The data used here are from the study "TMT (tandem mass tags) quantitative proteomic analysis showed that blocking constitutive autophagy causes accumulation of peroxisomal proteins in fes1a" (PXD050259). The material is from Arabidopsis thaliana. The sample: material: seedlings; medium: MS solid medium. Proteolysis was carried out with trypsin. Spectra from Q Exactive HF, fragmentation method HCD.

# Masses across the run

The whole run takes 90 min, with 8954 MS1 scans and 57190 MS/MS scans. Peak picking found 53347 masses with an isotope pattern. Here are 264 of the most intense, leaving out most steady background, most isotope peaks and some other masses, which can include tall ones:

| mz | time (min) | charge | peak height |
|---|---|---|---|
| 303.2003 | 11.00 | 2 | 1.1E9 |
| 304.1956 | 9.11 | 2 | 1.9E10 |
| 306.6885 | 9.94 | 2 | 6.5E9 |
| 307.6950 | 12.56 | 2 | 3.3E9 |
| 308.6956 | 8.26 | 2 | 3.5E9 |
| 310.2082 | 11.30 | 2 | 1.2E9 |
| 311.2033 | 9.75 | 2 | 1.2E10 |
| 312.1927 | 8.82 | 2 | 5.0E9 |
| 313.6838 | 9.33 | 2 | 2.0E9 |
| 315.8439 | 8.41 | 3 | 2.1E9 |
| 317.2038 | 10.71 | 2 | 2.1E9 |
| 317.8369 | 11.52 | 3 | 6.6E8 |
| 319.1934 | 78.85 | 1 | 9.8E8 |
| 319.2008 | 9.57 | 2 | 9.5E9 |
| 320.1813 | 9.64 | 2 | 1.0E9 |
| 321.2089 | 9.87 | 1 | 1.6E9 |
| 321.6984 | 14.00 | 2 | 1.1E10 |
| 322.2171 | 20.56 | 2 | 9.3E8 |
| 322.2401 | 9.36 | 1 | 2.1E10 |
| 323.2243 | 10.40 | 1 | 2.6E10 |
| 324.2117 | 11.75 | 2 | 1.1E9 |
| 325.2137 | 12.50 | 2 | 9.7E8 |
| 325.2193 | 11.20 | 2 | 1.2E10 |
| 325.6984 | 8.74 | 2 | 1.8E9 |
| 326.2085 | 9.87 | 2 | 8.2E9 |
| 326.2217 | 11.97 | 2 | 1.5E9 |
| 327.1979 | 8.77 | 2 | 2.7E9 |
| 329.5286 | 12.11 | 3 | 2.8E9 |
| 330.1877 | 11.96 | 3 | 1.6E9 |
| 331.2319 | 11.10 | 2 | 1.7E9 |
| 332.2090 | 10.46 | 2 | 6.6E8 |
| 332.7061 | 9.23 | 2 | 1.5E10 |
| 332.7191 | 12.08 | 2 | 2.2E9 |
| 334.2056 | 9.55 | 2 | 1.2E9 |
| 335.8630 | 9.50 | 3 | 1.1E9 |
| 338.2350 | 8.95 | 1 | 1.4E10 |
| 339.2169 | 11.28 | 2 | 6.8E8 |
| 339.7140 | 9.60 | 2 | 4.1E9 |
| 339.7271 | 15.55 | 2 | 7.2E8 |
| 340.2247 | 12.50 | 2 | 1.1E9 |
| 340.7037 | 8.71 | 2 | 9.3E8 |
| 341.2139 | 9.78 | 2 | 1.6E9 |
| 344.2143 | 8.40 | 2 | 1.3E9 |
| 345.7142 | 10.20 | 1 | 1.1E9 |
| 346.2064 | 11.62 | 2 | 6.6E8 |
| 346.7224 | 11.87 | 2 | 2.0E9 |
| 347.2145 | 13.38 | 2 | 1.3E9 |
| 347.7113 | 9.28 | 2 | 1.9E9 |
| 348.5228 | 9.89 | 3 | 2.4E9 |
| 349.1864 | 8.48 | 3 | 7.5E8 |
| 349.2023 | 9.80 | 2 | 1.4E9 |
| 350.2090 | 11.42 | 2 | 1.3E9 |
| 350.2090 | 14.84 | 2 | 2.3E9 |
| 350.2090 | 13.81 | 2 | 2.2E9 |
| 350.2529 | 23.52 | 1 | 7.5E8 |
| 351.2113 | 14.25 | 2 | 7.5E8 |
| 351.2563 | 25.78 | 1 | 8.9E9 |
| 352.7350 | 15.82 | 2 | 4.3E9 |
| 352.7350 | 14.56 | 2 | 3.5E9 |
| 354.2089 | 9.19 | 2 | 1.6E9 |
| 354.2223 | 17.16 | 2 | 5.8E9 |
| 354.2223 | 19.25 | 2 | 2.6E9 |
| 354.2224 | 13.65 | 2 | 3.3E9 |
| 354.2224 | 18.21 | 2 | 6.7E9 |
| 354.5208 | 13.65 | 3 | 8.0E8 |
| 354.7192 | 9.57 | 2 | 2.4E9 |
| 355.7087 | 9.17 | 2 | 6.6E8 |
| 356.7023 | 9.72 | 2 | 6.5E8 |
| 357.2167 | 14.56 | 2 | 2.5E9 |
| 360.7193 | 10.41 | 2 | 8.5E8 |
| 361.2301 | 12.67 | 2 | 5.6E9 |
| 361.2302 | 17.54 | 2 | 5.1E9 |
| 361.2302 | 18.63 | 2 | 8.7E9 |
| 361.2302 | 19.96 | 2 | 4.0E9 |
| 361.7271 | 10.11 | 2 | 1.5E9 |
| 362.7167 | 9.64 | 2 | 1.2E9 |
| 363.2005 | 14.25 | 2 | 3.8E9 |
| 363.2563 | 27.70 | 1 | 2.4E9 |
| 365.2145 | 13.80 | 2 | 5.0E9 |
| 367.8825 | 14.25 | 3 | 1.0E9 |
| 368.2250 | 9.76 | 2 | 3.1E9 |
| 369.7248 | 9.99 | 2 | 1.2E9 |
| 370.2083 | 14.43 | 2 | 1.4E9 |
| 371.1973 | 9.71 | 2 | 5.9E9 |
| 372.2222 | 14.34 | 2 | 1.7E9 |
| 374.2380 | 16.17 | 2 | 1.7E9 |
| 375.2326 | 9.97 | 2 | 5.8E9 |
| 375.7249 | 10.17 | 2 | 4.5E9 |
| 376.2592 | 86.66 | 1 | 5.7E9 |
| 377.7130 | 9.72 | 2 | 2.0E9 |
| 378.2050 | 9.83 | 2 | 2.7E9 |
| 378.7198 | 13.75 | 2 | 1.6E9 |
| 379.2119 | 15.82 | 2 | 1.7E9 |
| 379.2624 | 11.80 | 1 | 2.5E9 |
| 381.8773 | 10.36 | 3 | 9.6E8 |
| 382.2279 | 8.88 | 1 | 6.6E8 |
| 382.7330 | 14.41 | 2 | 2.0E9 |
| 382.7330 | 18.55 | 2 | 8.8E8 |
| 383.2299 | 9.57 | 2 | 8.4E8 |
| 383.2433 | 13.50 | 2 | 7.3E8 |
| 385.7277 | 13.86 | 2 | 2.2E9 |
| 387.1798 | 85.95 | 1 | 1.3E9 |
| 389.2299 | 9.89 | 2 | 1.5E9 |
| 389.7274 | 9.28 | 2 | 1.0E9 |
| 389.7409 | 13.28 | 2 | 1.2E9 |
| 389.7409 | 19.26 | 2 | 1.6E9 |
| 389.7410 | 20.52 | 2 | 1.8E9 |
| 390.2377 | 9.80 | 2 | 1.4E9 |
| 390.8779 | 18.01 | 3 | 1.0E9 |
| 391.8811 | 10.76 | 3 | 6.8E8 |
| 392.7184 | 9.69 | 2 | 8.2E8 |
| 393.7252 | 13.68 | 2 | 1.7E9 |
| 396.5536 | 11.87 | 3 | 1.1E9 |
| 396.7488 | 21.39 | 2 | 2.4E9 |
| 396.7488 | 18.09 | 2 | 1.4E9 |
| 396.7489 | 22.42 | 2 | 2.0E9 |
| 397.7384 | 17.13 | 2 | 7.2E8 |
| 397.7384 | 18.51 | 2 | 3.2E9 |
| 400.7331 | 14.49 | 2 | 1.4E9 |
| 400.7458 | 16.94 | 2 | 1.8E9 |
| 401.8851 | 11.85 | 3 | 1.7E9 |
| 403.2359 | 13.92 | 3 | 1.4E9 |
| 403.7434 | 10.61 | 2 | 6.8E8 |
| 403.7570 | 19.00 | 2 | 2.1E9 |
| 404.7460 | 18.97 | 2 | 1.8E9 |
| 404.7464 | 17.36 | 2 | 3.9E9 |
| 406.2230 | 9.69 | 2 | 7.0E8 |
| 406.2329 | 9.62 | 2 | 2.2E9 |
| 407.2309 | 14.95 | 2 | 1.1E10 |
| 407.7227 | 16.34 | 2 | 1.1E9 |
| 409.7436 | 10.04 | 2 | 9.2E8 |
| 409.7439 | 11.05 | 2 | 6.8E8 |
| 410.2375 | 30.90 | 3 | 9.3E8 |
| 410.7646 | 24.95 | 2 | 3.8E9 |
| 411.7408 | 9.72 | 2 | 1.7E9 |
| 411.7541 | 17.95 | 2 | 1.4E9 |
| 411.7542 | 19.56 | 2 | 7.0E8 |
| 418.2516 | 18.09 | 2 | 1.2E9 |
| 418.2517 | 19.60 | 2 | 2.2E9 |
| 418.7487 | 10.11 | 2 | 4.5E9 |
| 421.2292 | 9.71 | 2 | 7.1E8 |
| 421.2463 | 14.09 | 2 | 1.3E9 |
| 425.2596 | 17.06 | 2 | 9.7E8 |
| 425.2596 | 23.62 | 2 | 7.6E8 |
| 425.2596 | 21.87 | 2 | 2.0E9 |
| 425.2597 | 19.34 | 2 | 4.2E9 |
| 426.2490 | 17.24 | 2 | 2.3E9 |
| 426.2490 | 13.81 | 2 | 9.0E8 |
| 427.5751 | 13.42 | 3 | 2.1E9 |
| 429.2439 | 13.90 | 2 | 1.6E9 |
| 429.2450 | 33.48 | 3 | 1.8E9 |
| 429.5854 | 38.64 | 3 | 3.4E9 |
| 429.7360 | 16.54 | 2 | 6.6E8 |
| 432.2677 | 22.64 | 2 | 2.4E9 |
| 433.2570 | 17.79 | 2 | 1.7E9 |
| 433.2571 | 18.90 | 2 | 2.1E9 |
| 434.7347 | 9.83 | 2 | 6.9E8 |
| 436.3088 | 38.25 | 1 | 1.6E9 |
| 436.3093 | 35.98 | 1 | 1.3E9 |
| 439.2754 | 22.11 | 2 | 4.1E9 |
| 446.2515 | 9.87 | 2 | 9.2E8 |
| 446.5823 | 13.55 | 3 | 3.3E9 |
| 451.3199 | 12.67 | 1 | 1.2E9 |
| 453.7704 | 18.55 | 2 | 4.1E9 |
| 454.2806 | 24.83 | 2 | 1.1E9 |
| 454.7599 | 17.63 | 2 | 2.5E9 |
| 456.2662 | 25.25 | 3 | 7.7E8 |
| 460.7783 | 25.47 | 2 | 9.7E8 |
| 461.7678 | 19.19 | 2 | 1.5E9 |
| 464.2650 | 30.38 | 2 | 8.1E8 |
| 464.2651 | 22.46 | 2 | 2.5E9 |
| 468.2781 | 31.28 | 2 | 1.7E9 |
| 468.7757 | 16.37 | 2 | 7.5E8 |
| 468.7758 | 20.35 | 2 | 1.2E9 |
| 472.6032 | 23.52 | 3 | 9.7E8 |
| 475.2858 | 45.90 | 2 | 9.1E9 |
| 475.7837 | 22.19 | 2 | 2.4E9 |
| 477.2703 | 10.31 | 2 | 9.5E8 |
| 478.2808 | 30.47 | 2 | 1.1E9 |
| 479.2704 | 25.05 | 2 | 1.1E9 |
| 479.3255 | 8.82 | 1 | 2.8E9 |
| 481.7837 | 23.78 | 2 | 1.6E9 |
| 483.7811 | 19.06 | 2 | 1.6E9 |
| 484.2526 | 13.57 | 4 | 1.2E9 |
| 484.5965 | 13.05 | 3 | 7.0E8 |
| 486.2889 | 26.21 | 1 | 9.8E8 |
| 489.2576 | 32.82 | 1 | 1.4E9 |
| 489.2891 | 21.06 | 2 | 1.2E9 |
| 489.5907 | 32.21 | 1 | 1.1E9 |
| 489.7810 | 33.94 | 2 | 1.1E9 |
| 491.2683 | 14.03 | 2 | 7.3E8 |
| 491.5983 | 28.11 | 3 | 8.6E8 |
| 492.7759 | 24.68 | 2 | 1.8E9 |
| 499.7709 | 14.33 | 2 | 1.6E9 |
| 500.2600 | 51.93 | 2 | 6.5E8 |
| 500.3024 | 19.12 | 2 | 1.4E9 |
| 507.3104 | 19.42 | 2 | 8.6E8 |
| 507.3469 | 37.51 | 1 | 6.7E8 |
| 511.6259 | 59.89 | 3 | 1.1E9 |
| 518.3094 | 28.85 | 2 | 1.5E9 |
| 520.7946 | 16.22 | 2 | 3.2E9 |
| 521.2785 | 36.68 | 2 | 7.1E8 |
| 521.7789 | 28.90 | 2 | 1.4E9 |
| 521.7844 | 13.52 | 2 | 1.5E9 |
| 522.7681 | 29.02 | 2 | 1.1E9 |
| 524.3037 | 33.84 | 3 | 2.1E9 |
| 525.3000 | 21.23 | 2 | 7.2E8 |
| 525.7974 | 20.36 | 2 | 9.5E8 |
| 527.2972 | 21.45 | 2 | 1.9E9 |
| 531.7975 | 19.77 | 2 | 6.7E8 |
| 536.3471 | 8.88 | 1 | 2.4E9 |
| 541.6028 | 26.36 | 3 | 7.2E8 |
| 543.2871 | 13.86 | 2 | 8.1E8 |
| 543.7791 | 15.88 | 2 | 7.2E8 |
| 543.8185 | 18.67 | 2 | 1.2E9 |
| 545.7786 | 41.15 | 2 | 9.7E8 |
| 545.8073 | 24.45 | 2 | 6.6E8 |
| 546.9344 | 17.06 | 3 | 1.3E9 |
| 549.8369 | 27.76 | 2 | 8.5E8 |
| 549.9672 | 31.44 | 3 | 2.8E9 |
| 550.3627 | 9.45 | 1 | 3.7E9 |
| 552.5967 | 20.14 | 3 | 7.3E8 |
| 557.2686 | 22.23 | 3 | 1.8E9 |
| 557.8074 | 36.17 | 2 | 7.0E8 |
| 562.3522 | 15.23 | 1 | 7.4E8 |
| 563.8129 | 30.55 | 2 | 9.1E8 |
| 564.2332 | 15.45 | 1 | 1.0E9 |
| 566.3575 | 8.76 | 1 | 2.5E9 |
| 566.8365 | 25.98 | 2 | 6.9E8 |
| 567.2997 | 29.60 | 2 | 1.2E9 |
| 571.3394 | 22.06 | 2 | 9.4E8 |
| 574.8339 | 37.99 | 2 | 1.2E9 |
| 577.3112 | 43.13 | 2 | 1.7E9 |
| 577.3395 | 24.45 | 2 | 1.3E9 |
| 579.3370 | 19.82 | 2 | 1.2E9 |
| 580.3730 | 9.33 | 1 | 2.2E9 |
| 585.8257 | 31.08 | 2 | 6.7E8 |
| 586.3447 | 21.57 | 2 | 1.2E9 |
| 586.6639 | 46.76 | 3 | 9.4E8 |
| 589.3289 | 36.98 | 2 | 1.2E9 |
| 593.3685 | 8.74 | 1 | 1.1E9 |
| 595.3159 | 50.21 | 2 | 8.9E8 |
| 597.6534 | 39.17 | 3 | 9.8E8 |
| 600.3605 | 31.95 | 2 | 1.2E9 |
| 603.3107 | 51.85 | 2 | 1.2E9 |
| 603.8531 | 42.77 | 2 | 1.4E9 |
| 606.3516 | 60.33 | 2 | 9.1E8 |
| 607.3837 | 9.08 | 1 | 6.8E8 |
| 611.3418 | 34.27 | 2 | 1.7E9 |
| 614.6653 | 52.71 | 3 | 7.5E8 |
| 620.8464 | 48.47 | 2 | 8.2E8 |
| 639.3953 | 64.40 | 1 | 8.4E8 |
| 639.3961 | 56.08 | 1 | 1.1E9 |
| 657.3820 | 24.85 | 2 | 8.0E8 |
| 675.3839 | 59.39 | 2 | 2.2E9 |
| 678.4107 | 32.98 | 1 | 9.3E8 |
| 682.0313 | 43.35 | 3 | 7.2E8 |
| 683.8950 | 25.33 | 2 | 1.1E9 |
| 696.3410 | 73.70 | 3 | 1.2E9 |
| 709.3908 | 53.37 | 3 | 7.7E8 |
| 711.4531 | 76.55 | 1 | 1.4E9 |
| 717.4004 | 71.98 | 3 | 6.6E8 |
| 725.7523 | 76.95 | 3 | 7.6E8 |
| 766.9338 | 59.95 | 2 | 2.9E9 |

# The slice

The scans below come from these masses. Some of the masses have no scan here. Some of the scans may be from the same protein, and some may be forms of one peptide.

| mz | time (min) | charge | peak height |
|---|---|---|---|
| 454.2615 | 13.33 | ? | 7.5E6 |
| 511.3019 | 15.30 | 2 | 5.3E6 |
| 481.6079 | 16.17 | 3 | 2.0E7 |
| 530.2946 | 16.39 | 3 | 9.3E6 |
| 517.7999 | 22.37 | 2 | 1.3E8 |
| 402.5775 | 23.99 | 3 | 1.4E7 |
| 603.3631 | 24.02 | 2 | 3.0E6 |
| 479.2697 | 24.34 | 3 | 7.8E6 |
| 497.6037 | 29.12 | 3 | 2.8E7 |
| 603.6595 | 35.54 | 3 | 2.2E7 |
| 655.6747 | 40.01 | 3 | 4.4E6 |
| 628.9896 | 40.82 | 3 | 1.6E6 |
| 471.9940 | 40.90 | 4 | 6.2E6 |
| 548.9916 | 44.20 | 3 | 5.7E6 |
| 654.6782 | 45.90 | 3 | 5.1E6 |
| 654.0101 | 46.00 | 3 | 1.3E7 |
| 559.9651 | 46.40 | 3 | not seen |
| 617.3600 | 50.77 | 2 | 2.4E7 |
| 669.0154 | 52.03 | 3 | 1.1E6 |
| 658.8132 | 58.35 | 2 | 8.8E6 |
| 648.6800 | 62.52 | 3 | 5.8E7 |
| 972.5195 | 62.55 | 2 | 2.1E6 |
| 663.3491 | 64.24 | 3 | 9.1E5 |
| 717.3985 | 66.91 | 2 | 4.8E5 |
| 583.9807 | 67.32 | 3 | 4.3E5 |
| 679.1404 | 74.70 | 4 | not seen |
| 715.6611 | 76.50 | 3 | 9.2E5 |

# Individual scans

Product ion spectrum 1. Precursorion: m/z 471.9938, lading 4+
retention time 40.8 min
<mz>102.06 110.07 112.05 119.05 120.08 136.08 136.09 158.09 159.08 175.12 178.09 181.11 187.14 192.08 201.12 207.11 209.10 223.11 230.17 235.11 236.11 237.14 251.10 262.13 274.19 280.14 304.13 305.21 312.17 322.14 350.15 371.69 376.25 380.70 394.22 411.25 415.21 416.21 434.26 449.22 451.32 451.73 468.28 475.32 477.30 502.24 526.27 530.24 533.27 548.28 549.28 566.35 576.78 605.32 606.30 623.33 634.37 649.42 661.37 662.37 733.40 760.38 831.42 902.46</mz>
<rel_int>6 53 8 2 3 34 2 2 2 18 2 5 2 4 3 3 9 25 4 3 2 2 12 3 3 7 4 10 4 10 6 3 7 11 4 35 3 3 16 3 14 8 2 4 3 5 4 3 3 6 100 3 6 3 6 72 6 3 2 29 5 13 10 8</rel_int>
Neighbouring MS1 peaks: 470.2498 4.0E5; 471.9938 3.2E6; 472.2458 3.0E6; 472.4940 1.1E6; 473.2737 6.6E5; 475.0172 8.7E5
Peaks accounted for:
175.12 → y1 +R
274.19 → y2 +V
411.25 → y3 +H
526.27 → y4 +D
623.33 → y5 +P
312.17 → y5(2+)
760.38 → y6 +H
380.70 → y6(2+)
831.42 → y7 +A
416.21 → y7(2+)
902.46 → y8 +A
451.73 → y8(2+)
533.27 → y9(2+) +Y
576.78 → y10(2+) +S
434.26 → b1 +[TMTpro]-E
549.28 → b2 +D
662.37 → b3 +L
733.40 → b4 +A
158.09 → y1-17
394.22 → y3-17
605.32 → y5-18
606.30 → y5-17
371.69 → y6-18(2+)
634.37 → a3
159.08 → int. AS
181.11 → int. AH-28
207.11 → int. YA-28
209.10 → int. AH
223.11 → int. SY-28
235.11 → int. YA
237.14 → int. HV
251.10 → int. SY
280.14 → int. AAH
304.13 → int. ASY-18
322.14 → int. ASY
350.15 → int. HPD
449.22 → int. PDHV
102.06 → immonium E
110.07 → immonium H
136.08 → immonium Y
305.21 → tag ion
Match: [TMTpro]-EDLASYAAHPDHVR (confidence 99%)

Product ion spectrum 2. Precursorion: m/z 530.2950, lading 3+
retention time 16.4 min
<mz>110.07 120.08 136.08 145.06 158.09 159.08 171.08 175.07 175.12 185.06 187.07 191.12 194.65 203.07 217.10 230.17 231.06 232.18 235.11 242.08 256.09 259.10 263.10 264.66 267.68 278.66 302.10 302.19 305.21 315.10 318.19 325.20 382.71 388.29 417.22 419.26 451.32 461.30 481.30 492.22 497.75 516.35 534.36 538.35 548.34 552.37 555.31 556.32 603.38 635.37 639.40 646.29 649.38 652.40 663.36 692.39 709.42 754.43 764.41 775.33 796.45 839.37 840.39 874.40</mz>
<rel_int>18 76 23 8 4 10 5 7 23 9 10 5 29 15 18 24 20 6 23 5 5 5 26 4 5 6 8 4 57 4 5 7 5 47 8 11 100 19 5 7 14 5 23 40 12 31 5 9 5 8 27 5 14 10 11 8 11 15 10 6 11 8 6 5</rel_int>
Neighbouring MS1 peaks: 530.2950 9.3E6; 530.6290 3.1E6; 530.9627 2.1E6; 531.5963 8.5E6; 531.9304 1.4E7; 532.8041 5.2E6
Peaks accounted for:
451.32 → y1 +K[TMTpro]
552.37 → y2 +T
639.40 → y3 +S
754.43 → y4 +D
534.36 → b2 +TK[TMTpro]
267.68 → b2(2+)
649.38 → b3 +D
325.20 → b3(2+)
764.41 → b4 +D
382.71 → b4(2+)
516.35 → b2-18
302.10 → int. DDA
663.36 → int. K[TMTpro]DD
305.21 → tag ion
Match: TK[TMTpro]DDADSTK[TMTpro] (confidence 99%)

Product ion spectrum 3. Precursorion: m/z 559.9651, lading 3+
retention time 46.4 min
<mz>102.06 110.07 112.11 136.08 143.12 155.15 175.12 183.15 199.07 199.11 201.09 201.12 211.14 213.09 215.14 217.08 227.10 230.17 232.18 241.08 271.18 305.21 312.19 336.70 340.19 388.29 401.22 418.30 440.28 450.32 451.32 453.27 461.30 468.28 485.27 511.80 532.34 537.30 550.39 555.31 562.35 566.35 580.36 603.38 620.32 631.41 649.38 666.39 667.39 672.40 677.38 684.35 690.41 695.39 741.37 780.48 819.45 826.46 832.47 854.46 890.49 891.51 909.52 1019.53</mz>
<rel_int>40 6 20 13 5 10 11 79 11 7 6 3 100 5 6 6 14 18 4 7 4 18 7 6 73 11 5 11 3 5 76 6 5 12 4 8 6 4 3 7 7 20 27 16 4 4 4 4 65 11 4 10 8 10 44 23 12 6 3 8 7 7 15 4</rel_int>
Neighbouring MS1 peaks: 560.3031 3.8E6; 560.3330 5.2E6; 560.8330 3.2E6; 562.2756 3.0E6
Peaks accounted for:
451.32 → y1 +K[TMTpro]
566.35 → y2 +D
695.39 → y3 +E
468.28 → b1 +[TMTpro]-Y
555.31 → b2 +S
684.35 → b3 +E
741.37 → b4 +G
854.46 → b5 +L
677.38 → y3-18
537.30 → b2-18
440.28 → a1
826.46 → a5
102.06 → immonium E
136.08 → immonium Y
305.21 → tag ion
Match: [TMTpro]-YSEGLEEDK[TMTpro] (confidence 99%)

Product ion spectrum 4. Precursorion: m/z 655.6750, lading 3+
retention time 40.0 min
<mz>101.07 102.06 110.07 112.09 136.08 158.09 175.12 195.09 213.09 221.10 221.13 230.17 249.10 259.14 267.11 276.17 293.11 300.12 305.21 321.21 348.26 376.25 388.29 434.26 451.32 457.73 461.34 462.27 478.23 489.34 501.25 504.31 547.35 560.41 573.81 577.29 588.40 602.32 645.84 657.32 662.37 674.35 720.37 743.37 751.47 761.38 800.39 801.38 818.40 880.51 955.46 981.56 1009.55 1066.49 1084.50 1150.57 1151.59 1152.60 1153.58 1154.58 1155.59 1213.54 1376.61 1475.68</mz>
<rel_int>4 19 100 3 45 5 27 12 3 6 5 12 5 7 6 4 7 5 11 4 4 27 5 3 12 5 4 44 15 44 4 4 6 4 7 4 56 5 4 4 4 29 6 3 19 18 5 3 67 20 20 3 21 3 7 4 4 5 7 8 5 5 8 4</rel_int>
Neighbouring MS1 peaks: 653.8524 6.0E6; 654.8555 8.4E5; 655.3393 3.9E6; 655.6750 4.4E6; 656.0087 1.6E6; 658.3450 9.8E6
Peaks accounted for:
175.12 → y1 +R
276.17 → y2 +T
462.27 → y4 +SV
577.29 → y5 +D
674.35 → y6 +P
761.38 → y7 +S
818.40 → y8 +G
955.46 → y9 +H
478.23 → y9(2+)
1084.50 → y10 +E
1213.54 → y11 +E
1376.61 → y12 +Y
1475.68 → y13 +V
376.25 → b1 +[TMTpro]-A
489.34 → b2 +I
588.40 → b3 +V
751.47 → b4 +Y
880.51 → b5 +E
1009.55 → b6 +E
573.81 → b7(2+) +H
602.32 → b8(2+) +G
645.84 → b9(2+) +S
158.09 → y1-17
259.14 → y2-17
657.32 → y6-17
743.37 → y7-18
800.39 → y8-18
801.38 → y8-17
1066.49 → y10-18
348.26 → a1
461.34 → a2
560.41 → a3
981.56 → a6
195.09 → int. HG
213.09 → int. PD
249.10 → int. EH-18
267.11 → int. EH
293.11 → int. YE
300.12 → int. SPD
102.06 → immonium E
110.07 → immonium H
112.09 → immonium R-17
136.08 → immonium Y
305.21 → tag ion
Match: [TMTpro]-AIVYEEHGSPDSVTR isolated at M+1 (confidence 99%)

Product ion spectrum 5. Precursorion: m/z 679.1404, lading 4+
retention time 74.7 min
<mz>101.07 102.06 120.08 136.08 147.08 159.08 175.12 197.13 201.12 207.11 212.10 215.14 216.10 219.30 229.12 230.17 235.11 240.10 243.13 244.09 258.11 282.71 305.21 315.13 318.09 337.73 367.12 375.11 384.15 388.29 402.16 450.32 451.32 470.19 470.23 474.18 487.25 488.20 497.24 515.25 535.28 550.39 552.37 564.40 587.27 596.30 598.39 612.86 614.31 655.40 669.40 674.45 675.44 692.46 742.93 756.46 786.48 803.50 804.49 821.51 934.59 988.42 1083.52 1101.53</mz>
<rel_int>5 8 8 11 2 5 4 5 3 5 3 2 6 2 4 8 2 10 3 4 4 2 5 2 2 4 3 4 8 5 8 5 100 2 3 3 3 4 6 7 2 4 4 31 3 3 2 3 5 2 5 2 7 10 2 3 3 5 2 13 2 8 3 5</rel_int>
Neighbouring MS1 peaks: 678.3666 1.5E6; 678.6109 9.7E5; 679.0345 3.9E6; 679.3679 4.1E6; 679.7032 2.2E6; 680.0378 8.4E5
Peaks accounted for:
451.32 → y1 +K[TMTpro]
552.37 → y2 +T
756.46 → y4 +GF
612.86 → b6(2+)
669.40 → b7(2+) +I
742.93 → b8(2+) +F
102.06 → immonium E
120.08 → immonium F
305.21 → tag ion
Match: [TMTpro]-SK[TMTpro]VEDGIFGTSGGIGFTK[TMTpro] isolated at M+1 (confidence 85%)

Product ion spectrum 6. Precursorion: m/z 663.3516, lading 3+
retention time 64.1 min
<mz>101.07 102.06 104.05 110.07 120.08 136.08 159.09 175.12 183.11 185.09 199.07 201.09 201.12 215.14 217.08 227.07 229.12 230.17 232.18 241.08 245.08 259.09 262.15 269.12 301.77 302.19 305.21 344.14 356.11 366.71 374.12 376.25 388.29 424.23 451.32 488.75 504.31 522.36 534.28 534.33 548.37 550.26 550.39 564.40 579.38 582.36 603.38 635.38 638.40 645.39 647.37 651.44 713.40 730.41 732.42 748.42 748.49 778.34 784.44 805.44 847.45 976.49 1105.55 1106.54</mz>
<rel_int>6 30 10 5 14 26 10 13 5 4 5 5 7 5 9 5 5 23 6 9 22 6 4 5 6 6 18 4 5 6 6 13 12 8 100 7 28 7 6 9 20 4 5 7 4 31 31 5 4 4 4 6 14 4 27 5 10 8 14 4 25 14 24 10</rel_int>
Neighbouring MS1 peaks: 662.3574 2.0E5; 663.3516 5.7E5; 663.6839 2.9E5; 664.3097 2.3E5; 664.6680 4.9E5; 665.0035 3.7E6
Peaks accounted for:
451.32 → y1 +K[TMTpro]
582.36 → y2 +M
713.40 → y3 +M
784.44 → y4 +A
376.25 → b1 +[TMTpro]-A
504.31 → b2 +Q
603.38 → b3 +V
732.42 → b4 +E
847.45 → b5 +D
976.49 → b6 +E
201.12 → int. VE-28
217.08 → int. ED-28
227.07 → int. ED-18
229.12 → int. VE
241.08 → int. EE-18
245.08 → int. ED
259.09 → int. EE
344.14 → int. VED
356.11 → int. EDE-18
374.12 → int. EDE
101.07 → immonium Q
102.06 → immonium E
104.05 → immonium M
305.21 → tag ion
Match: [TMTpro]-AQVEDEEVAMMK[TMTpro] (confidence 99%)

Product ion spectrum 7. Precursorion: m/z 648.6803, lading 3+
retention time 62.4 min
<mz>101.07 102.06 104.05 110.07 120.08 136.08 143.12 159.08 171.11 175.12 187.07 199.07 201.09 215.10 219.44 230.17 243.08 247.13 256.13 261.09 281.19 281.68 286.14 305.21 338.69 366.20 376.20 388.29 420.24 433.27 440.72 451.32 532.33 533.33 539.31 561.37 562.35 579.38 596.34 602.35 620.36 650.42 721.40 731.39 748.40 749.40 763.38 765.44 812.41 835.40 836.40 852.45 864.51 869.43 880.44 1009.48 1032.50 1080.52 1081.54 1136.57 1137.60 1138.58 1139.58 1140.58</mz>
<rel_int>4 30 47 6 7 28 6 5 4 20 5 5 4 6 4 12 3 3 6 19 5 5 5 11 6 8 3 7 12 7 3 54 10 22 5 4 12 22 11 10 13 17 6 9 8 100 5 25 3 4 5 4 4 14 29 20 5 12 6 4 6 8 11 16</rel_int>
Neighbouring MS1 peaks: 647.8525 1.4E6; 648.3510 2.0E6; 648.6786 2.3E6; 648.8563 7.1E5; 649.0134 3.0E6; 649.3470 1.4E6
Peaks accounted for:
451.32 → y1 +K[TMTpro]
579.38 → y2 +Q
650.42 → y3 +A
765.44 → y4 +D
864.51 → y5 +V
420.24 → b1 +[TMTpro]-D
533.33 → b2 +L
620.36 → b3 +S
749.40 → b4 +E
880.44 → b5 +M
1009.48 → b6 +E
1080.52 → b7 +A
561.37 → y2-18
562.35 → y2-17
281.68 → y2-17(2+)
602.35 → b3-18
731.39 → b4-18
721.40 → a4
852.45 → a5
143.12 → int. AV-28
159.08 → int. DA-28
171.11 → int. AV
187.07 → int. DA
201.09 → int. EA
215.10 → int. VD
243.08 → int. EM-18
261.09 → int. EM
286.14 → int. AVD
101.07 → immonium Q
102.06 → immonium E
104.05 → immonium M
305.21 → tag ion
Match: [TMTpro]-DLSEMEAVDAQK[TMTpro] (confidence 99%)

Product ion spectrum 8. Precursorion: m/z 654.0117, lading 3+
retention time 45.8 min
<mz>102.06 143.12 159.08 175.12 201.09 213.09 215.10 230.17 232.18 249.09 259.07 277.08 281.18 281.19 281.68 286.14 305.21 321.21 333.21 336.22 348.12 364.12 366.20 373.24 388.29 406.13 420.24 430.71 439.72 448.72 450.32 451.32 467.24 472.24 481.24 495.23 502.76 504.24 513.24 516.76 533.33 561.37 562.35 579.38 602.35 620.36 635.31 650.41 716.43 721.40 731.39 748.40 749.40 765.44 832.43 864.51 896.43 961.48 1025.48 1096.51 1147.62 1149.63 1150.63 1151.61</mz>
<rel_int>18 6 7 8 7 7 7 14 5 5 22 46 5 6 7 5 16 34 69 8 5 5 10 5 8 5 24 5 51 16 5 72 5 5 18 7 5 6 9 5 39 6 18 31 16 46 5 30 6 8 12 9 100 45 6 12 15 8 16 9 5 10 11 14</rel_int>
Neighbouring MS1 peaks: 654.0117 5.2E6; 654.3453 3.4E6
Compared with scan 7, the neutral mass is about 15.99 Da heavier. The peaks in common include that scan's b2, b3, b4, y1, y2, y3, y4 and y5. Moved by the same mass: that scan's b5 to 896.43, b6 to 1025.48, b7 to 1096.51.
Peaks accounted for:
451.32 → y1 +K[TMTpro]
579.38 → y2 +Q
650.41 → y3 +A
765.44 → y4 +D
864.51 → y5 +V
420.24 → b1 +[TMTpro]-D
533.33 → b2 +L
620.36 → b3 +S
749.40 → b4 +E
896.43 → b5 +M[Oxidation]
1025.48 → b6 +E
1096.51 → b7 +A
561.37 → y2-18
562.35 → y2-17
281.68 → y2-17(2+)
1147.62 → y8-64
602.35 → b3-18
731.39 → b4-18
832.43 → b5-64
961.48 → b6-64
721.40 → a4
201.09 → int. EA
215.10 → int. VD
249.09 → int. EM[Oxidation]-28
259.07 → int. EM[Oxidation]-18
277.08 → int. EM[Oxidation]
286.14 → int. AVD
348.12 → int. M[Oxidation]EA
364.12 → int. SEM[Oxidation]
406.13 → int. EM[Oxidation]E
102.06 → immonium E
305.21 → tag ion
Match: [TMTpro]-DLSEM[Oxidation]EAVDAQK[TMTpro] (confidence 99%)

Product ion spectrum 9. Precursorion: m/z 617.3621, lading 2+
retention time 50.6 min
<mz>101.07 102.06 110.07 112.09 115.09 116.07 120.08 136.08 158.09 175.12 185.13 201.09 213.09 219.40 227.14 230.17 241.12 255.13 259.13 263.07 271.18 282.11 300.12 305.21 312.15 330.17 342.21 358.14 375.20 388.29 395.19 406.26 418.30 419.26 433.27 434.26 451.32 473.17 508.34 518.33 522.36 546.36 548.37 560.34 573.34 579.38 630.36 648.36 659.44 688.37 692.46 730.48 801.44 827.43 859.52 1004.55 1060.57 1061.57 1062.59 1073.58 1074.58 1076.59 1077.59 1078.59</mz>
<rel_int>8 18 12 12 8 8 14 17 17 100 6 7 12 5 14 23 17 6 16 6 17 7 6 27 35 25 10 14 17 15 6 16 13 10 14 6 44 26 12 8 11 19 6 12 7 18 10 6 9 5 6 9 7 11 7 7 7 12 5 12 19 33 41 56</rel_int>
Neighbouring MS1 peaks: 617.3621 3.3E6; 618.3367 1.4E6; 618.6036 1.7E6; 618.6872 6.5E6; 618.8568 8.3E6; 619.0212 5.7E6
Peaks accounted for:
175.12 → y1 +R
375.20 → y3 +AE
688.37 → y6 +LAE
801.44 → y7 +L
433.27 → b1 +[TMTpro]-Q
546.36 → b2 +L
659.44 → b3 +L
730.48 → b4 +A
859.52 → b5 +E
158.09 → y1-17
101.07 → immonium Q
102.06 → immonium E
112.09 → immonium R-17
305.21 → tag ion
Match: [TMTpro]-QLLAEAER (confidence 98%)

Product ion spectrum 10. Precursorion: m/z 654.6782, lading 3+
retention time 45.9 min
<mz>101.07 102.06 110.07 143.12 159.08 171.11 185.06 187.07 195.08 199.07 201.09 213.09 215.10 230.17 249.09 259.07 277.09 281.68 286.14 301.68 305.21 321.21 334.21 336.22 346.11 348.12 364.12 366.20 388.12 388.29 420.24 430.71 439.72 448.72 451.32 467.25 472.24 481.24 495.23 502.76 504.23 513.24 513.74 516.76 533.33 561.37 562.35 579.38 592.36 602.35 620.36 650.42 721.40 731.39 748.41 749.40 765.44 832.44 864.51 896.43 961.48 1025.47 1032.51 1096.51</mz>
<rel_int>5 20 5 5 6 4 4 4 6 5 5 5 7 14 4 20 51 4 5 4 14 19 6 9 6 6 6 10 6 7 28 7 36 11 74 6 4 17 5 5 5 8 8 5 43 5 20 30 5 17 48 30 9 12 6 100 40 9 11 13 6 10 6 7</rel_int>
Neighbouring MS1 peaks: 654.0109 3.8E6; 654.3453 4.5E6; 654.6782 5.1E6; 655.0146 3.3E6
Peaks accounted for:
451.32 → y1 +K[TMTpro]
579.38 → y2 +Q
650.42 → y3 +A
765.44 → y4 +D
864.51 → y5 +V
420.24 → b1 +[TMTpro]-D
533.33 → b2 +L
620.36 → b3 +S
749.40 → b4 +E
896.43 → b5 +M[Oxidation]
1025.47 → b6 +E
1096.51 → b7 +A
561.37 → y2-18
562.35 → y2-17
281.68 → y2-17(2+)
748.41 → y4-17
602.35 → b3-18
731.39 → b4-18
832.44 → b5-64
961.48 → b6-64
1032.51 → b7-64
592.36 → a3
721.40 → a4
143.12 → int. AV-28
159.08 → int. DA-28
171.11 → int. AV
187.07 → int. DA
201.09 → int. EA
215.10 → int. VD
249.09 → int. EM[Oxidation]-28
259.07 → int. EM[Oxidation]-18
277.09 → int. EM[Oxidation]
286.14 → int. AVD
346.11 → int. SEM[Oxidation]-18
348.12 → int. M[Oxidation]EA
364.12 → int. SEM[Oxidation]
101.07 → immonium Q
102.06 → immonium E
305.21 → tag ion
Match: [TMTpro]-DLSEM[Oxidation]EAVDAQK[TMTpro] isolated at M+2 (confidence 99%)

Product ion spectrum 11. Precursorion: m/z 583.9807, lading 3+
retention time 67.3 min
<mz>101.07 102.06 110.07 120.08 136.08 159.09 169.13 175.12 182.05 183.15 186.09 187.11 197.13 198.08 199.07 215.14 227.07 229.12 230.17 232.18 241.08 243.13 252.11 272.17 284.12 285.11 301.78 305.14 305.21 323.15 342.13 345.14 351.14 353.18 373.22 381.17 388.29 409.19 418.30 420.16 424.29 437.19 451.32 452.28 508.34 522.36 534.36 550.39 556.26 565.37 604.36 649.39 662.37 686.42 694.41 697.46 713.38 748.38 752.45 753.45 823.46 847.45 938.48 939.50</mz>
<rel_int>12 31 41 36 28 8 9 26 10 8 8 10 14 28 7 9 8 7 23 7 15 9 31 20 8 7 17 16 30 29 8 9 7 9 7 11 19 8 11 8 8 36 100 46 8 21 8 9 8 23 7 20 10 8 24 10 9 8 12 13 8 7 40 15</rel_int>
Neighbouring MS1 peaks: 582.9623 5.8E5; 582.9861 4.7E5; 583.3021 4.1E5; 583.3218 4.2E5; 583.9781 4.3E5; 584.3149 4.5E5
Peaks accounted for:
451.32 → y1 +K[TMTpro]
713.38 → y3 +DM[Oxidation]
452.28 → b1 +[TMTpro]-F
565.37 → b2 +L
694.41 → b3 +E
823.46 → b4 +E
938.48 → b5 +D
534.36 → y2-64
649.39 → y3-64
424.29 → a1
102.06 → immonium E
120.08 → immonium F
305.21 → tag ion
Match: [TMTpro]-FLEEDVDM[Oxidation]K[TMTpro] (confidence 99%)

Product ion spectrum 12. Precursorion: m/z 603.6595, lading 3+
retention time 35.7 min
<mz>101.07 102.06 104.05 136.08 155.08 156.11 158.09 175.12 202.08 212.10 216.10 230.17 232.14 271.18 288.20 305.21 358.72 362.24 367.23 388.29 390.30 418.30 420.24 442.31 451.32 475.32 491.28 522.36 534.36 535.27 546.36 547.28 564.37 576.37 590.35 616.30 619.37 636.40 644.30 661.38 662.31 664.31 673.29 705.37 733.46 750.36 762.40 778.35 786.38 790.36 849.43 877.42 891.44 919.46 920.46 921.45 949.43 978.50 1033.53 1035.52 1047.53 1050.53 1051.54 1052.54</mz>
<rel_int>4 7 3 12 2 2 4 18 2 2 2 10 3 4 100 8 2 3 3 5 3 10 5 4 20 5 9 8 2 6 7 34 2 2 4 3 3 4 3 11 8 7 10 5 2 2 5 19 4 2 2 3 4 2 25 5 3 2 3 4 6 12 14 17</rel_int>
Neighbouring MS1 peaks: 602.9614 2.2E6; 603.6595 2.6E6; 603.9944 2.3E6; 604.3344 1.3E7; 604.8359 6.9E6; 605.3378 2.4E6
Peaks accounted for:
451.32 → y1 +K[TMTpro]
522.36 → y2 +A
636.40 → y3 +N
733.46 → y4 +P
367.23 → y4(2+)
362.24 → b1 +[TMTpro]-G
475.32 → b2 +I
590.35 → b3 +D
705.37 → b4 +D
762.40 → b5 +G
891.44 → b6 +E
619.37 → y3-17
358.72 → y4-17(2+)
101.07 → immonium Q
102.06 → immonium E
305.21 → tag ion
Match: [TMTpro]-GIDDGEQGPNAK[TMTpro] (confidence 90%)

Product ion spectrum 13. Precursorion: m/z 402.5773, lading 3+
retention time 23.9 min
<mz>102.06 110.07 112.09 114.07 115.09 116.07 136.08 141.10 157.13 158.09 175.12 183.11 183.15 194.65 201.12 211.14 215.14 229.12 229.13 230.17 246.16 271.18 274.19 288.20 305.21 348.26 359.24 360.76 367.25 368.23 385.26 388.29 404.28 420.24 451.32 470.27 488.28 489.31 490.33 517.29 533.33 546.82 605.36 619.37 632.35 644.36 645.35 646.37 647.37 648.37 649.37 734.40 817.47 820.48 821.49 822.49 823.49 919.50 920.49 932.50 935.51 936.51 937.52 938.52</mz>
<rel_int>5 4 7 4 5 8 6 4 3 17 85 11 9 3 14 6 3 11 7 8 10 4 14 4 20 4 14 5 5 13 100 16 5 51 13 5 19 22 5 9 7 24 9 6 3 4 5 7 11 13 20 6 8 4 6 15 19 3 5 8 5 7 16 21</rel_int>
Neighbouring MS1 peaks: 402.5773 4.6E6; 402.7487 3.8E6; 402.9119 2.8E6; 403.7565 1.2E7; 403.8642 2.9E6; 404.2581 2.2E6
Peaks accounted for:
175.12 → y1 +R
246.16 → y2 +A
359.24 → y3 +I
488.28 → y4 +E
489.31 → y6(2+) +GK[TMTpro]
546.82 → y7(2+) +D
229.12 → b2 +ID
158.09 → y1-17
229.13 → y2-17
470.27 → y4-18
201.12 → a2
605.36 → int. DGK[TMTpro]
619.37 → int. GK[TMTpro]E
734.40 → int. DGK[TMTpro]E
102.06 → immonium E
112.09 → immonium R-17
305.21 → tag ion
Match: IDGK[TMTpro]EIAR (confidence 99%)

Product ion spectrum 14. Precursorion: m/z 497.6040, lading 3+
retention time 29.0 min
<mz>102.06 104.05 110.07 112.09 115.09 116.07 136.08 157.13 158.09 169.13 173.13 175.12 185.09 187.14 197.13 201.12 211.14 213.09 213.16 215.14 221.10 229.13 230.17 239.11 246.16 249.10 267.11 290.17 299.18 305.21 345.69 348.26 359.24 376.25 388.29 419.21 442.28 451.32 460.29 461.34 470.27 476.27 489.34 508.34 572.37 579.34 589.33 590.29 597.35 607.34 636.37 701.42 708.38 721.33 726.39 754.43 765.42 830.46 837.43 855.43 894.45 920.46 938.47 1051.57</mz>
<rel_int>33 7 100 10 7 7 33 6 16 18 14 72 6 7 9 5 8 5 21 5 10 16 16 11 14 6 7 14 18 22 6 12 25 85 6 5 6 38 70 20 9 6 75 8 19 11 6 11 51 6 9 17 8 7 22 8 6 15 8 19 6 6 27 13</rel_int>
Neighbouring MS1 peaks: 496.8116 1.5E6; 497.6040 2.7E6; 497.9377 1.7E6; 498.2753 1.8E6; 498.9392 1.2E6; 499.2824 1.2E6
Peaks accounted for:
175.12 → y1 +R
246.16 → y2 +A
359.24 → y3 +L
460.29 → y4 +T
597.35 → y5 +H
299.18 → y5(2+)
726.39 → y6 +E
855.43 → y7 +E
376.25 → b1 +[TMTpro]-A
489.34 → b2 +I
636.37 → b3 +M[Oxidation]
765.42 → b4 +E
894.45 → b5 +E
158.09 → y1-17
229.13 → y2-17
442.28 → y4-18
579.34 → y5-18
290.17 → y5-18(2+)
708.38 → y6-18
419.21 → y7-18(2+)
938.47 → y8-64
572.37 → b3-64
701.42 → b4-64
830.46 → b5-64
348.26 → a1
461.34 → a2
476.27 → prec-64(3+)
187.14 → int. TL-28
197.13 → int. TL-18
215.14 → int. TL
221.10 → int. HT-18
239.11 → int. HT
249.10 → int. EH-18
267.11 → int. EH
102.06 → immonium E
104.05 → immonium M
110.07 → immonium H
112.09 → immonium R-17
305.21 → tag ion
Match: [TMTpro]-AIM[Oxidation]EEHTLAR (confidence 99%)

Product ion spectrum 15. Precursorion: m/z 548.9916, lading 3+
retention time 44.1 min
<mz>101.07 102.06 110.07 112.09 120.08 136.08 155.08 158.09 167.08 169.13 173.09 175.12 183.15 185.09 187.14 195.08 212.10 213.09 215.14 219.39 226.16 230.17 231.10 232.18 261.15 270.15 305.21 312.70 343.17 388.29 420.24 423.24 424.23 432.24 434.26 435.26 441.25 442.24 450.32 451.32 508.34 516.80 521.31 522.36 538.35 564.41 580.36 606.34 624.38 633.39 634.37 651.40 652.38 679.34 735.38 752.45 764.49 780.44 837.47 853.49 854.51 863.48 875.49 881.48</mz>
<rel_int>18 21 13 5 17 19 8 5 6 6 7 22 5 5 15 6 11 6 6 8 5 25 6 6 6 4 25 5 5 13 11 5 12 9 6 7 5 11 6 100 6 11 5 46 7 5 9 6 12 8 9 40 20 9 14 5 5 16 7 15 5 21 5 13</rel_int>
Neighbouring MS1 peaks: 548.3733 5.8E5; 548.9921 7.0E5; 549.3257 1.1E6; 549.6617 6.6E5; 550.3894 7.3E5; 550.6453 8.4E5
Peaks accounted for:
451.32 → y1 +K[TMTpro]
226.16 → y1(2+)
522.36 → y2 +A
651.40 → y3 +E
764.49 → y4 +I
343.17 → b3 +EGR
442.24 → b4 +V
270.15 → b5(2+) +P
652.38 → b6 +L
780.44 → b7 +Q
881.48 → b8 +T
441.25 → b8(2+)
633.39 → y3-18
424.23 → b4-18
261.15 → b5-18(2+)
634.37 → b6-18
863.48 → b8-18
432.24 → b8-18(2+)
102.06 → a1
624.38 → a6
752.45 → a7
853.49 → a8
187.14 → int. TI-28
215.14 → int. TI
101.07 → immonium Q
112.09 → immonium R-17
305.21 → tag ion
Match: EGRVPLQTIEAK[TMTpro] (confidence 99%)

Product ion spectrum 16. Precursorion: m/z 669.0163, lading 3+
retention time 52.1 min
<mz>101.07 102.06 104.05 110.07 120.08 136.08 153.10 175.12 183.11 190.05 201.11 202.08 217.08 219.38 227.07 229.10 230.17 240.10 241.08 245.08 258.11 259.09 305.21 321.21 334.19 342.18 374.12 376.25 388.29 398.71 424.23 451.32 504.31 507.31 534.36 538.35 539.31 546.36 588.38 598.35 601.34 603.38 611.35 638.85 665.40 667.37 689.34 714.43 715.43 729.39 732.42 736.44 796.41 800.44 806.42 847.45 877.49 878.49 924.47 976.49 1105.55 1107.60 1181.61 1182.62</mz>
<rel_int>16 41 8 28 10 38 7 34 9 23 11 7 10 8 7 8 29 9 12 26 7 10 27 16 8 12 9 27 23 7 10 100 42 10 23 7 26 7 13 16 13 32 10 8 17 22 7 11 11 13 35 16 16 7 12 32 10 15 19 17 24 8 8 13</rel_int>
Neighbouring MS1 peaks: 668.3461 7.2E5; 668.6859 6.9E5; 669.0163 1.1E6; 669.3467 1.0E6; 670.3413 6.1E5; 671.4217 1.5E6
Peaks accounted for:
451.32 → y1 +K[TMTpro]
598.35 → y2 +M[Oxidation]
729.39 → y3 +M
800.44 → y4 +A
376.25 → b1 +[TMTpro]-A
504.31 → b2 +Q
603.38 → b3 +V
732.42 → b4 +E
847.45 → b5 +D
976.49 → b6 +E
534.36 → y2-64
665.40 → y3-64
736.44 → y4-64
374.12 → int. EDE
101.07 → immonium Q
102.06 → immonium E
104.05 → immonium M
305.21 → tag ion
Match: [TMTpro]-AQVEDEEVAMM[Oxidation]K[TMTpro] isolated at M+1 (confidence 95%)

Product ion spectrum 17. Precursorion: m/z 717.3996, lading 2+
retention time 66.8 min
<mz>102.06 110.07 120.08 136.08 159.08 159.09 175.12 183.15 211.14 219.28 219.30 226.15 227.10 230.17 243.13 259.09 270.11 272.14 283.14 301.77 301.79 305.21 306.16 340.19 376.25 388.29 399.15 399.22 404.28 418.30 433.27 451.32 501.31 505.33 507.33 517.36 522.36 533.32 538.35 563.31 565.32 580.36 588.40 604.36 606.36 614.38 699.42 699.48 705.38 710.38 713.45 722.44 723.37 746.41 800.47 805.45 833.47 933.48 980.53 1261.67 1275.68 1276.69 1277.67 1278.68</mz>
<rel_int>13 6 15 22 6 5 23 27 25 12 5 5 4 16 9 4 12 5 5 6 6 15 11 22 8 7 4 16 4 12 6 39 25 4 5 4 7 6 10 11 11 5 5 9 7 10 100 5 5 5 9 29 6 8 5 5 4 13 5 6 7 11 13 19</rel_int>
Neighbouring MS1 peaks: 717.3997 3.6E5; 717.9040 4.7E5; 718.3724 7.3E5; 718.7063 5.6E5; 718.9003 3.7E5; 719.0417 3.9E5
Peaks accounted for:
175.12 → y1 +R
501.31 → y4 +VLN
800.47 → y7 +ALD
376.25 → b1 +[TMTpro]-A
705.38 → b4 +EEA
933.48 → b6 +LD
272.14 → y2-17
102.06 → immonium E
305.21 → tag ion
Match: [TMTpro]-AEEALDVLNR (confidence 75%)

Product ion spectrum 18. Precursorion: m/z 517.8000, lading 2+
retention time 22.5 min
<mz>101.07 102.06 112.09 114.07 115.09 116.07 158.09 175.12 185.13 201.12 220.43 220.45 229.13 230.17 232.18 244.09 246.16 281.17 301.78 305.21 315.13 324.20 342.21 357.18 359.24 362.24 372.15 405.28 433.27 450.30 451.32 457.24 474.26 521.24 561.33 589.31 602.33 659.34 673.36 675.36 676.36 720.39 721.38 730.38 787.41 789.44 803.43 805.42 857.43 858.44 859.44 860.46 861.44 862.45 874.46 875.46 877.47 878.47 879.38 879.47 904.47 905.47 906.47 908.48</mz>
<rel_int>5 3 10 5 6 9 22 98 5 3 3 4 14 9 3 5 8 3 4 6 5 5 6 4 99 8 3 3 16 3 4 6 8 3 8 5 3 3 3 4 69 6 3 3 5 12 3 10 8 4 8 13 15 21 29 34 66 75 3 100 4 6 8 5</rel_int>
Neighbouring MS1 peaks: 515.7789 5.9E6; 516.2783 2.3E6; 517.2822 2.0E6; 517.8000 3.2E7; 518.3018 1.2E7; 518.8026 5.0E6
Peaks accounted for:
175.12 → y1 +R
246.16 → y2 +A
359.24 → y3 +L
474.26 → y4 +D
602.33 → y5 +Q
673.36 → y6 +A
362.24 → b1 +[TMTpro]-G
433.27 → b2 +A
561.33 → b3 +Q
676.36 → b4 +D
789.44 → b5 +L
158.09 → y1-17
229.13 → y2-17
342.21 → y3-17
457.24 → y4-17
659.34 → b4-17
405.28 → a2
185.13 → int. LA
244.09 → int. QD
315.13 → int. AQD
357.18 → int. QDL
101.07 → immonium Q
112.09 → immonium R-17
305.21 → tag ion
Match: [TMTpro]-GAQDLAR (confidence 99%)

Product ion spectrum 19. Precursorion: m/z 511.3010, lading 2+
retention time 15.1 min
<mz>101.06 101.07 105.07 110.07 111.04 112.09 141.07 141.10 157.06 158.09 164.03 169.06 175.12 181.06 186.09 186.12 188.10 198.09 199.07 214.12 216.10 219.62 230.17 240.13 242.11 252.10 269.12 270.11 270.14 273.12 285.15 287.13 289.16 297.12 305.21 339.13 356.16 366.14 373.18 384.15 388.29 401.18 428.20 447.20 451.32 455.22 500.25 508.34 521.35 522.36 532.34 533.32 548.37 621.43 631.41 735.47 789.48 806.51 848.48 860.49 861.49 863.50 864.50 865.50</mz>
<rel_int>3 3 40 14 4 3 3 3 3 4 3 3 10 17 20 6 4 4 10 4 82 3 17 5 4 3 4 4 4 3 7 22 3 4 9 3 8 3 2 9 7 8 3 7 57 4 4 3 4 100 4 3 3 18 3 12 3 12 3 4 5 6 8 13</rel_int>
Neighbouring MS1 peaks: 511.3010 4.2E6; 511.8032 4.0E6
Peaks accounted for:
451.32 → y1 +K[TMTpro]
522.36 → y2 +A
621.43 → y3 +V
735.47 → y4 +N
806.51 → y5 +A
216.10 → b2 +SQ
287.13 → b3 +A
401.18 → b4 +N
500.25 → b5 +V
789.48 → y5-17
198.09 → b2-18
199.07 → b2-17
269.12 → b3-18
270.11 → b3-17
384.15 → b4-17
188.10 → a2
373.18 → a4
158.09 → int. AN-28
186.09 → int. AN
186.12 → int. NV-28
214.12 → int. NV
285.15 → int. ANV
101.07 → immonium Q
305.21 → tag ion
Match: SQANVAK[TMTpro] (confidence 98%)

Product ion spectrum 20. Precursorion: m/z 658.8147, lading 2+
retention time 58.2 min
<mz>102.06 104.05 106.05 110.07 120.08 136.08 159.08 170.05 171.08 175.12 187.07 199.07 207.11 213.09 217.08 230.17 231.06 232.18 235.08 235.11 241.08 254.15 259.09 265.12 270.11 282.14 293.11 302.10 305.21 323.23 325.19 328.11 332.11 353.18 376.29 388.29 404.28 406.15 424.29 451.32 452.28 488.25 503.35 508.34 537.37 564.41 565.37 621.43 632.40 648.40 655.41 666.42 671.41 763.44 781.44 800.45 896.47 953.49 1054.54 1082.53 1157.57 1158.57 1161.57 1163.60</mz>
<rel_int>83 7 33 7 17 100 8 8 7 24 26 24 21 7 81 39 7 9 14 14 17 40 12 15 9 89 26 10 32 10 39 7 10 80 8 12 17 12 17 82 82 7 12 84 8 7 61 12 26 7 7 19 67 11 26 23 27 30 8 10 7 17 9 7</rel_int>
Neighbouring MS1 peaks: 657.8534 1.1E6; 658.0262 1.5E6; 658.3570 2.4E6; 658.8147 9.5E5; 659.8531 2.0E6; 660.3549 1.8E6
Peaks accounted for:
106.05 → y1 +S
452.28 → b1 +[TMTpro]-F
565.37 → b2 +I
666.42 → b3 +T
781.44 → b4 +D
896.47 → b5 +D
953.49 → b6 +G
1082.53 → b7 +E
217.08 → y2-18
648.40 → b3-18
763.44 → b4-18
424.29 → a1
537.37 → a2
1054.54 → a7
302.10 → int. DGE
332.11 → int. TDD
102.06 → immonium E
120.08 → immonium F
305.21 → tag ion
Match: [TMTpro]-FITDDGEES (confidence 99%)

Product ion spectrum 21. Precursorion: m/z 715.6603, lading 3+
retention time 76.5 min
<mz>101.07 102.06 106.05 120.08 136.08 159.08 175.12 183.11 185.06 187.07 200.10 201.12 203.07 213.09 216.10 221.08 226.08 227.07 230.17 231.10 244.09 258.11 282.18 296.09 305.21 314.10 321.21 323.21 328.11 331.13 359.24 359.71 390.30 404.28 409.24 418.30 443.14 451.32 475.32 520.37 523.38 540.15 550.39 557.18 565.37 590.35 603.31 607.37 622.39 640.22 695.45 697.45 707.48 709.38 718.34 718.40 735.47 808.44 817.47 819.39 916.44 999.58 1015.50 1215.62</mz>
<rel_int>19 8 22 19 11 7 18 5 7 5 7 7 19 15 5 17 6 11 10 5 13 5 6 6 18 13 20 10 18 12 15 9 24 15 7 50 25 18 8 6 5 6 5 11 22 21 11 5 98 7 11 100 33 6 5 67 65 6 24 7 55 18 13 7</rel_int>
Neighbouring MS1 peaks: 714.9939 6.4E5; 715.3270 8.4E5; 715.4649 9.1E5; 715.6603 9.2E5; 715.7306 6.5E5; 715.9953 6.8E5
Peaks accounted for:
106.05 → y1 +S
221.08 → y2 +D
418.30 → b1 +[TMTpro]-I
565.37 → b2 +F
622.39 → b3 +G
735.47 → b4 +L
203.07 → y2-18
331.13 → y3-18
390.30 → a1
707.48 → a4
328.11 → int. PDD
443.14 → int. PDDD
557.18 → int. PDDDN
101.07 → immonium Q
102.06 → immonium E
120.08 → immonium F
305.21 → tag ion
Match: [TMTpro]-IFGLPDDDNTEDSAQDS isolated at M+2 (confidence 75%) / [TMTpro]-IFGLPDDDN[Deamidated]TEDSAQDS isolated at M+1 (confidence 10%)
Either deamidation, or the instrument picked a heavier isotope.

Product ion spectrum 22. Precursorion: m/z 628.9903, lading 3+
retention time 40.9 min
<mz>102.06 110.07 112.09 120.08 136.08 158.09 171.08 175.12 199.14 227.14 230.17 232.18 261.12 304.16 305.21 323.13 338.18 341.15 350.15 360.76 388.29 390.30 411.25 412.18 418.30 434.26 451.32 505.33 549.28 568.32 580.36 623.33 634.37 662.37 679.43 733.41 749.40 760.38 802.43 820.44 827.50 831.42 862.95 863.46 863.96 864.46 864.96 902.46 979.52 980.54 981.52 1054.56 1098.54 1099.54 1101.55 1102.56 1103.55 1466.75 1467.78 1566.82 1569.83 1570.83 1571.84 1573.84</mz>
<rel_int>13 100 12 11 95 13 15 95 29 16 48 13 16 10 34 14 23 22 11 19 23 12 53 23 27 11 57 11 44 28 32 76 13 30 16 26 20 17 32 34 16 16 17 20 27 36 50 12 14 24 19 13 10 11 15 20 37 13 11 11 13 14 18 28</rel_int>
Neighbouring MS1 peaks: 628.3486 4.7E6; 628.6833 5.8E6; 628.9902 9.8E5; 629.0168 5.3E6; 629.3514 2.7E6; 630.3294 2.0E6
The same neutral mass as scan 1, in a different charge state and at about the same time. The peaks in common include scan 1's b3, b4, y1, y3, y5, y6, y7 and y8.
Peaks accounted for:
175.12 → y1 +R
411.25 → y3 +HV
623.33 → y5 +PD
760.38 → y6 +H
831.42 → y7 +A
902.46 → y8 +A
434.26 → b1 +[TMTpro]-E
549.28 → b2 +D
662.37 → b3 +L
733.41 → b4 +A
820.44 → b5 +S
158.09 → y1-17
802.43 → b5-18
634.37 → a3
350.15 → int. HPD
102.06 → immonium E
110.07 → immonium H
112.09 → immonium R-17
136.08 → immonium Y
305.21 → tag ion
Match: [TMTpro]-EDLASYAAHPDHVR (confidence 99%)

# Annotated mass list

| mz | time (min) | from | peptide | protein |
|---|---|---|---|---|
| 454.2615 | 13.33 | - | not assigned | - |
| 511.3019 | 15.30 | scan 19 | SQANVAK[TMTpro] | PRP19A (or a close relative) |
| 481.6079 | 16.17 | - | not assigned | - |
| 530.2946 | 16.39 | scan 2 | TK[TMTpro]DDADSTK[TMTpro] | UP3 |
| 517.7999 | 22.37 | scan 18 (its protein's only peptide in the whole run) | [TMTpro]-GAQDLAR | RAF1.2 (rests on one peptide) |
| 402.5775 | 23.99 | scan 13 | IDGK[TMTpro]EIAR | rps3 |
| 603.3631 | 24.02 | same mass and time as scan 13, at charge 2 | IDGK[TMTpro]EIAR | rps3 |
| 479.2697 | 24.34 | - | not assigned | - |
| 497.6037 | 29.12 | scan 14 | [TMTpro]-AIM[Oxidation]EEHTLAR | CYP98A3 |
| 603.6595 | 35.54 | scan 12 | [TMTpro]-GIDDGEQGPNAK[TMTpro] | PRP19A |
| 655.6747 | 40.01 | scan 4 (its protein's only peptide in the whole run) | [TMTpro]-AIVYEEHGSPDSVTR isolated at M+1 | At3g45770 (rests on one peptide) |
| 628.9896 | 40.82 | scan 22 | [TMTpro]-EDLASYAAHPDHVR | UP3 |
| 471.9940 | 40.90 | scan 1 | [TMTpro]-EDLASYAAHPDHVR | UP3 |
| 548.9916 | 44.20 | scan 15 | EGRVPLQTIEAK[TMTpro] | rps3 |
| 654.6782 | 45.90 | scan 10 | [TMTpro]-DLSEM[Oxidation]EAVDAQK[TMTpro] isolated at M+2 | UP3 |
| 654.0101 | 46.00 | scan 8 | [TMTpro]-DLSEM[Oxidation]EAVDAQK[TMTpro] | UP3 |
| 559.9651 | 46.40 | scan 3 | [TMTpro]-YSEGLEEDK[TMTpro] | rps3 |
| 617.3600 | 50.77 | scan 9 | [TMTpro]-QLLAEAER | PRP19A |
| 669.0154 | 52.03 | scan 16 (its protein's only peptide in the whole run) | [TMTpro]-AQVEDEEVAMM[Oxidation]K[TMTpro] isolated at M+1 | At5g10620 (rests on one peptide) |
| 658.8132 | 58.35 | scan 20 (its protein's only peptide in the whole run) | [TMTpro]-FITDDGEES | PSBS (rests on one peptide) |
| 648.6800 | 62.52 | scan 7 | [TMTpro]-DLSEMEAVDAQK[TMTpro] | UP3 |
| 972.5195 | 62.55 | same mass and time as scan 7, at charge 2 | [TMTpro]-DLSEMEAVDAQK[TMTpro] | UP3 |
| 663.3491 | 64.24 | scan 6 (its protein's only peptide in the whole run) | [TMTpro]-AQVEDEEVAMMK[TMTpro] | At5g10620 (rests on one peptide) |
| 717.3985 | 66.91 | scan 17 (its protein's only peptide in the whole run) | [TMTpro]-AEEALDVLNR (uncertain) | At3g18020, if the peptide is right (rests on one peptide) |
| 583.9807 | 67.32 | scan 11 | [TMTpro]-FLEEDVDM[Oxidation]K[TMTpro] | CYP98A3 |
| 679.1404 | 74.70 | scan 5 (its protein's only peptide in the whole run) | [TMTpro]-SK[TMTpro]VEDGIFGTSGGIGFTK[TMTpro] isolated at M+1 | PSBS (rests on one peptide) |
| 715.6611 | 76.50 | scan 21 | [TMTpro]-IFGLPDDDNTEDSAQDS isolated at M+2 (uncertain) | PRP19A |

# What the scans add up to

- Scans 1, 2, 7, 8, 10 and 22: 3 peptides of Stress-response A/B barrel domain-containing protein UP3 (UP3, Q9SIP1). These scans cover residues 57-65, 111-124 and 219-230 of its 263 residues.
- Scans 3, 13 and 15: 3 peptides of Small ribosomal subunit protein uS3c (rps3, P56798). These scans cover residues 29-37, 168-175 and 181-192 of its 218 residues.
- Scans 5 and 20: 2 peptides of Photosystem II 22 kDa protein, chloroplastic (PSBS, Q9XF91). These scans cover residues 70-87 and 257-265 of its 265 residues.
- Scans 9, 12, 19 and 21: 4 peptides of Pre-mRNA-processing factor 19 homolog 1 (PRP19A, Q94BR4). These scans cover residues 127-134, 155-166, 385-391 and 507-523 of its 523 residues. 1 of the peptides could also come from a close relative.
- Scans 11 and 14: 2 peptides of Cytochrome P450 98A3 (CYP98A3, O22203). These scans cover residues 252-261 and 414-422 of its 508 residues.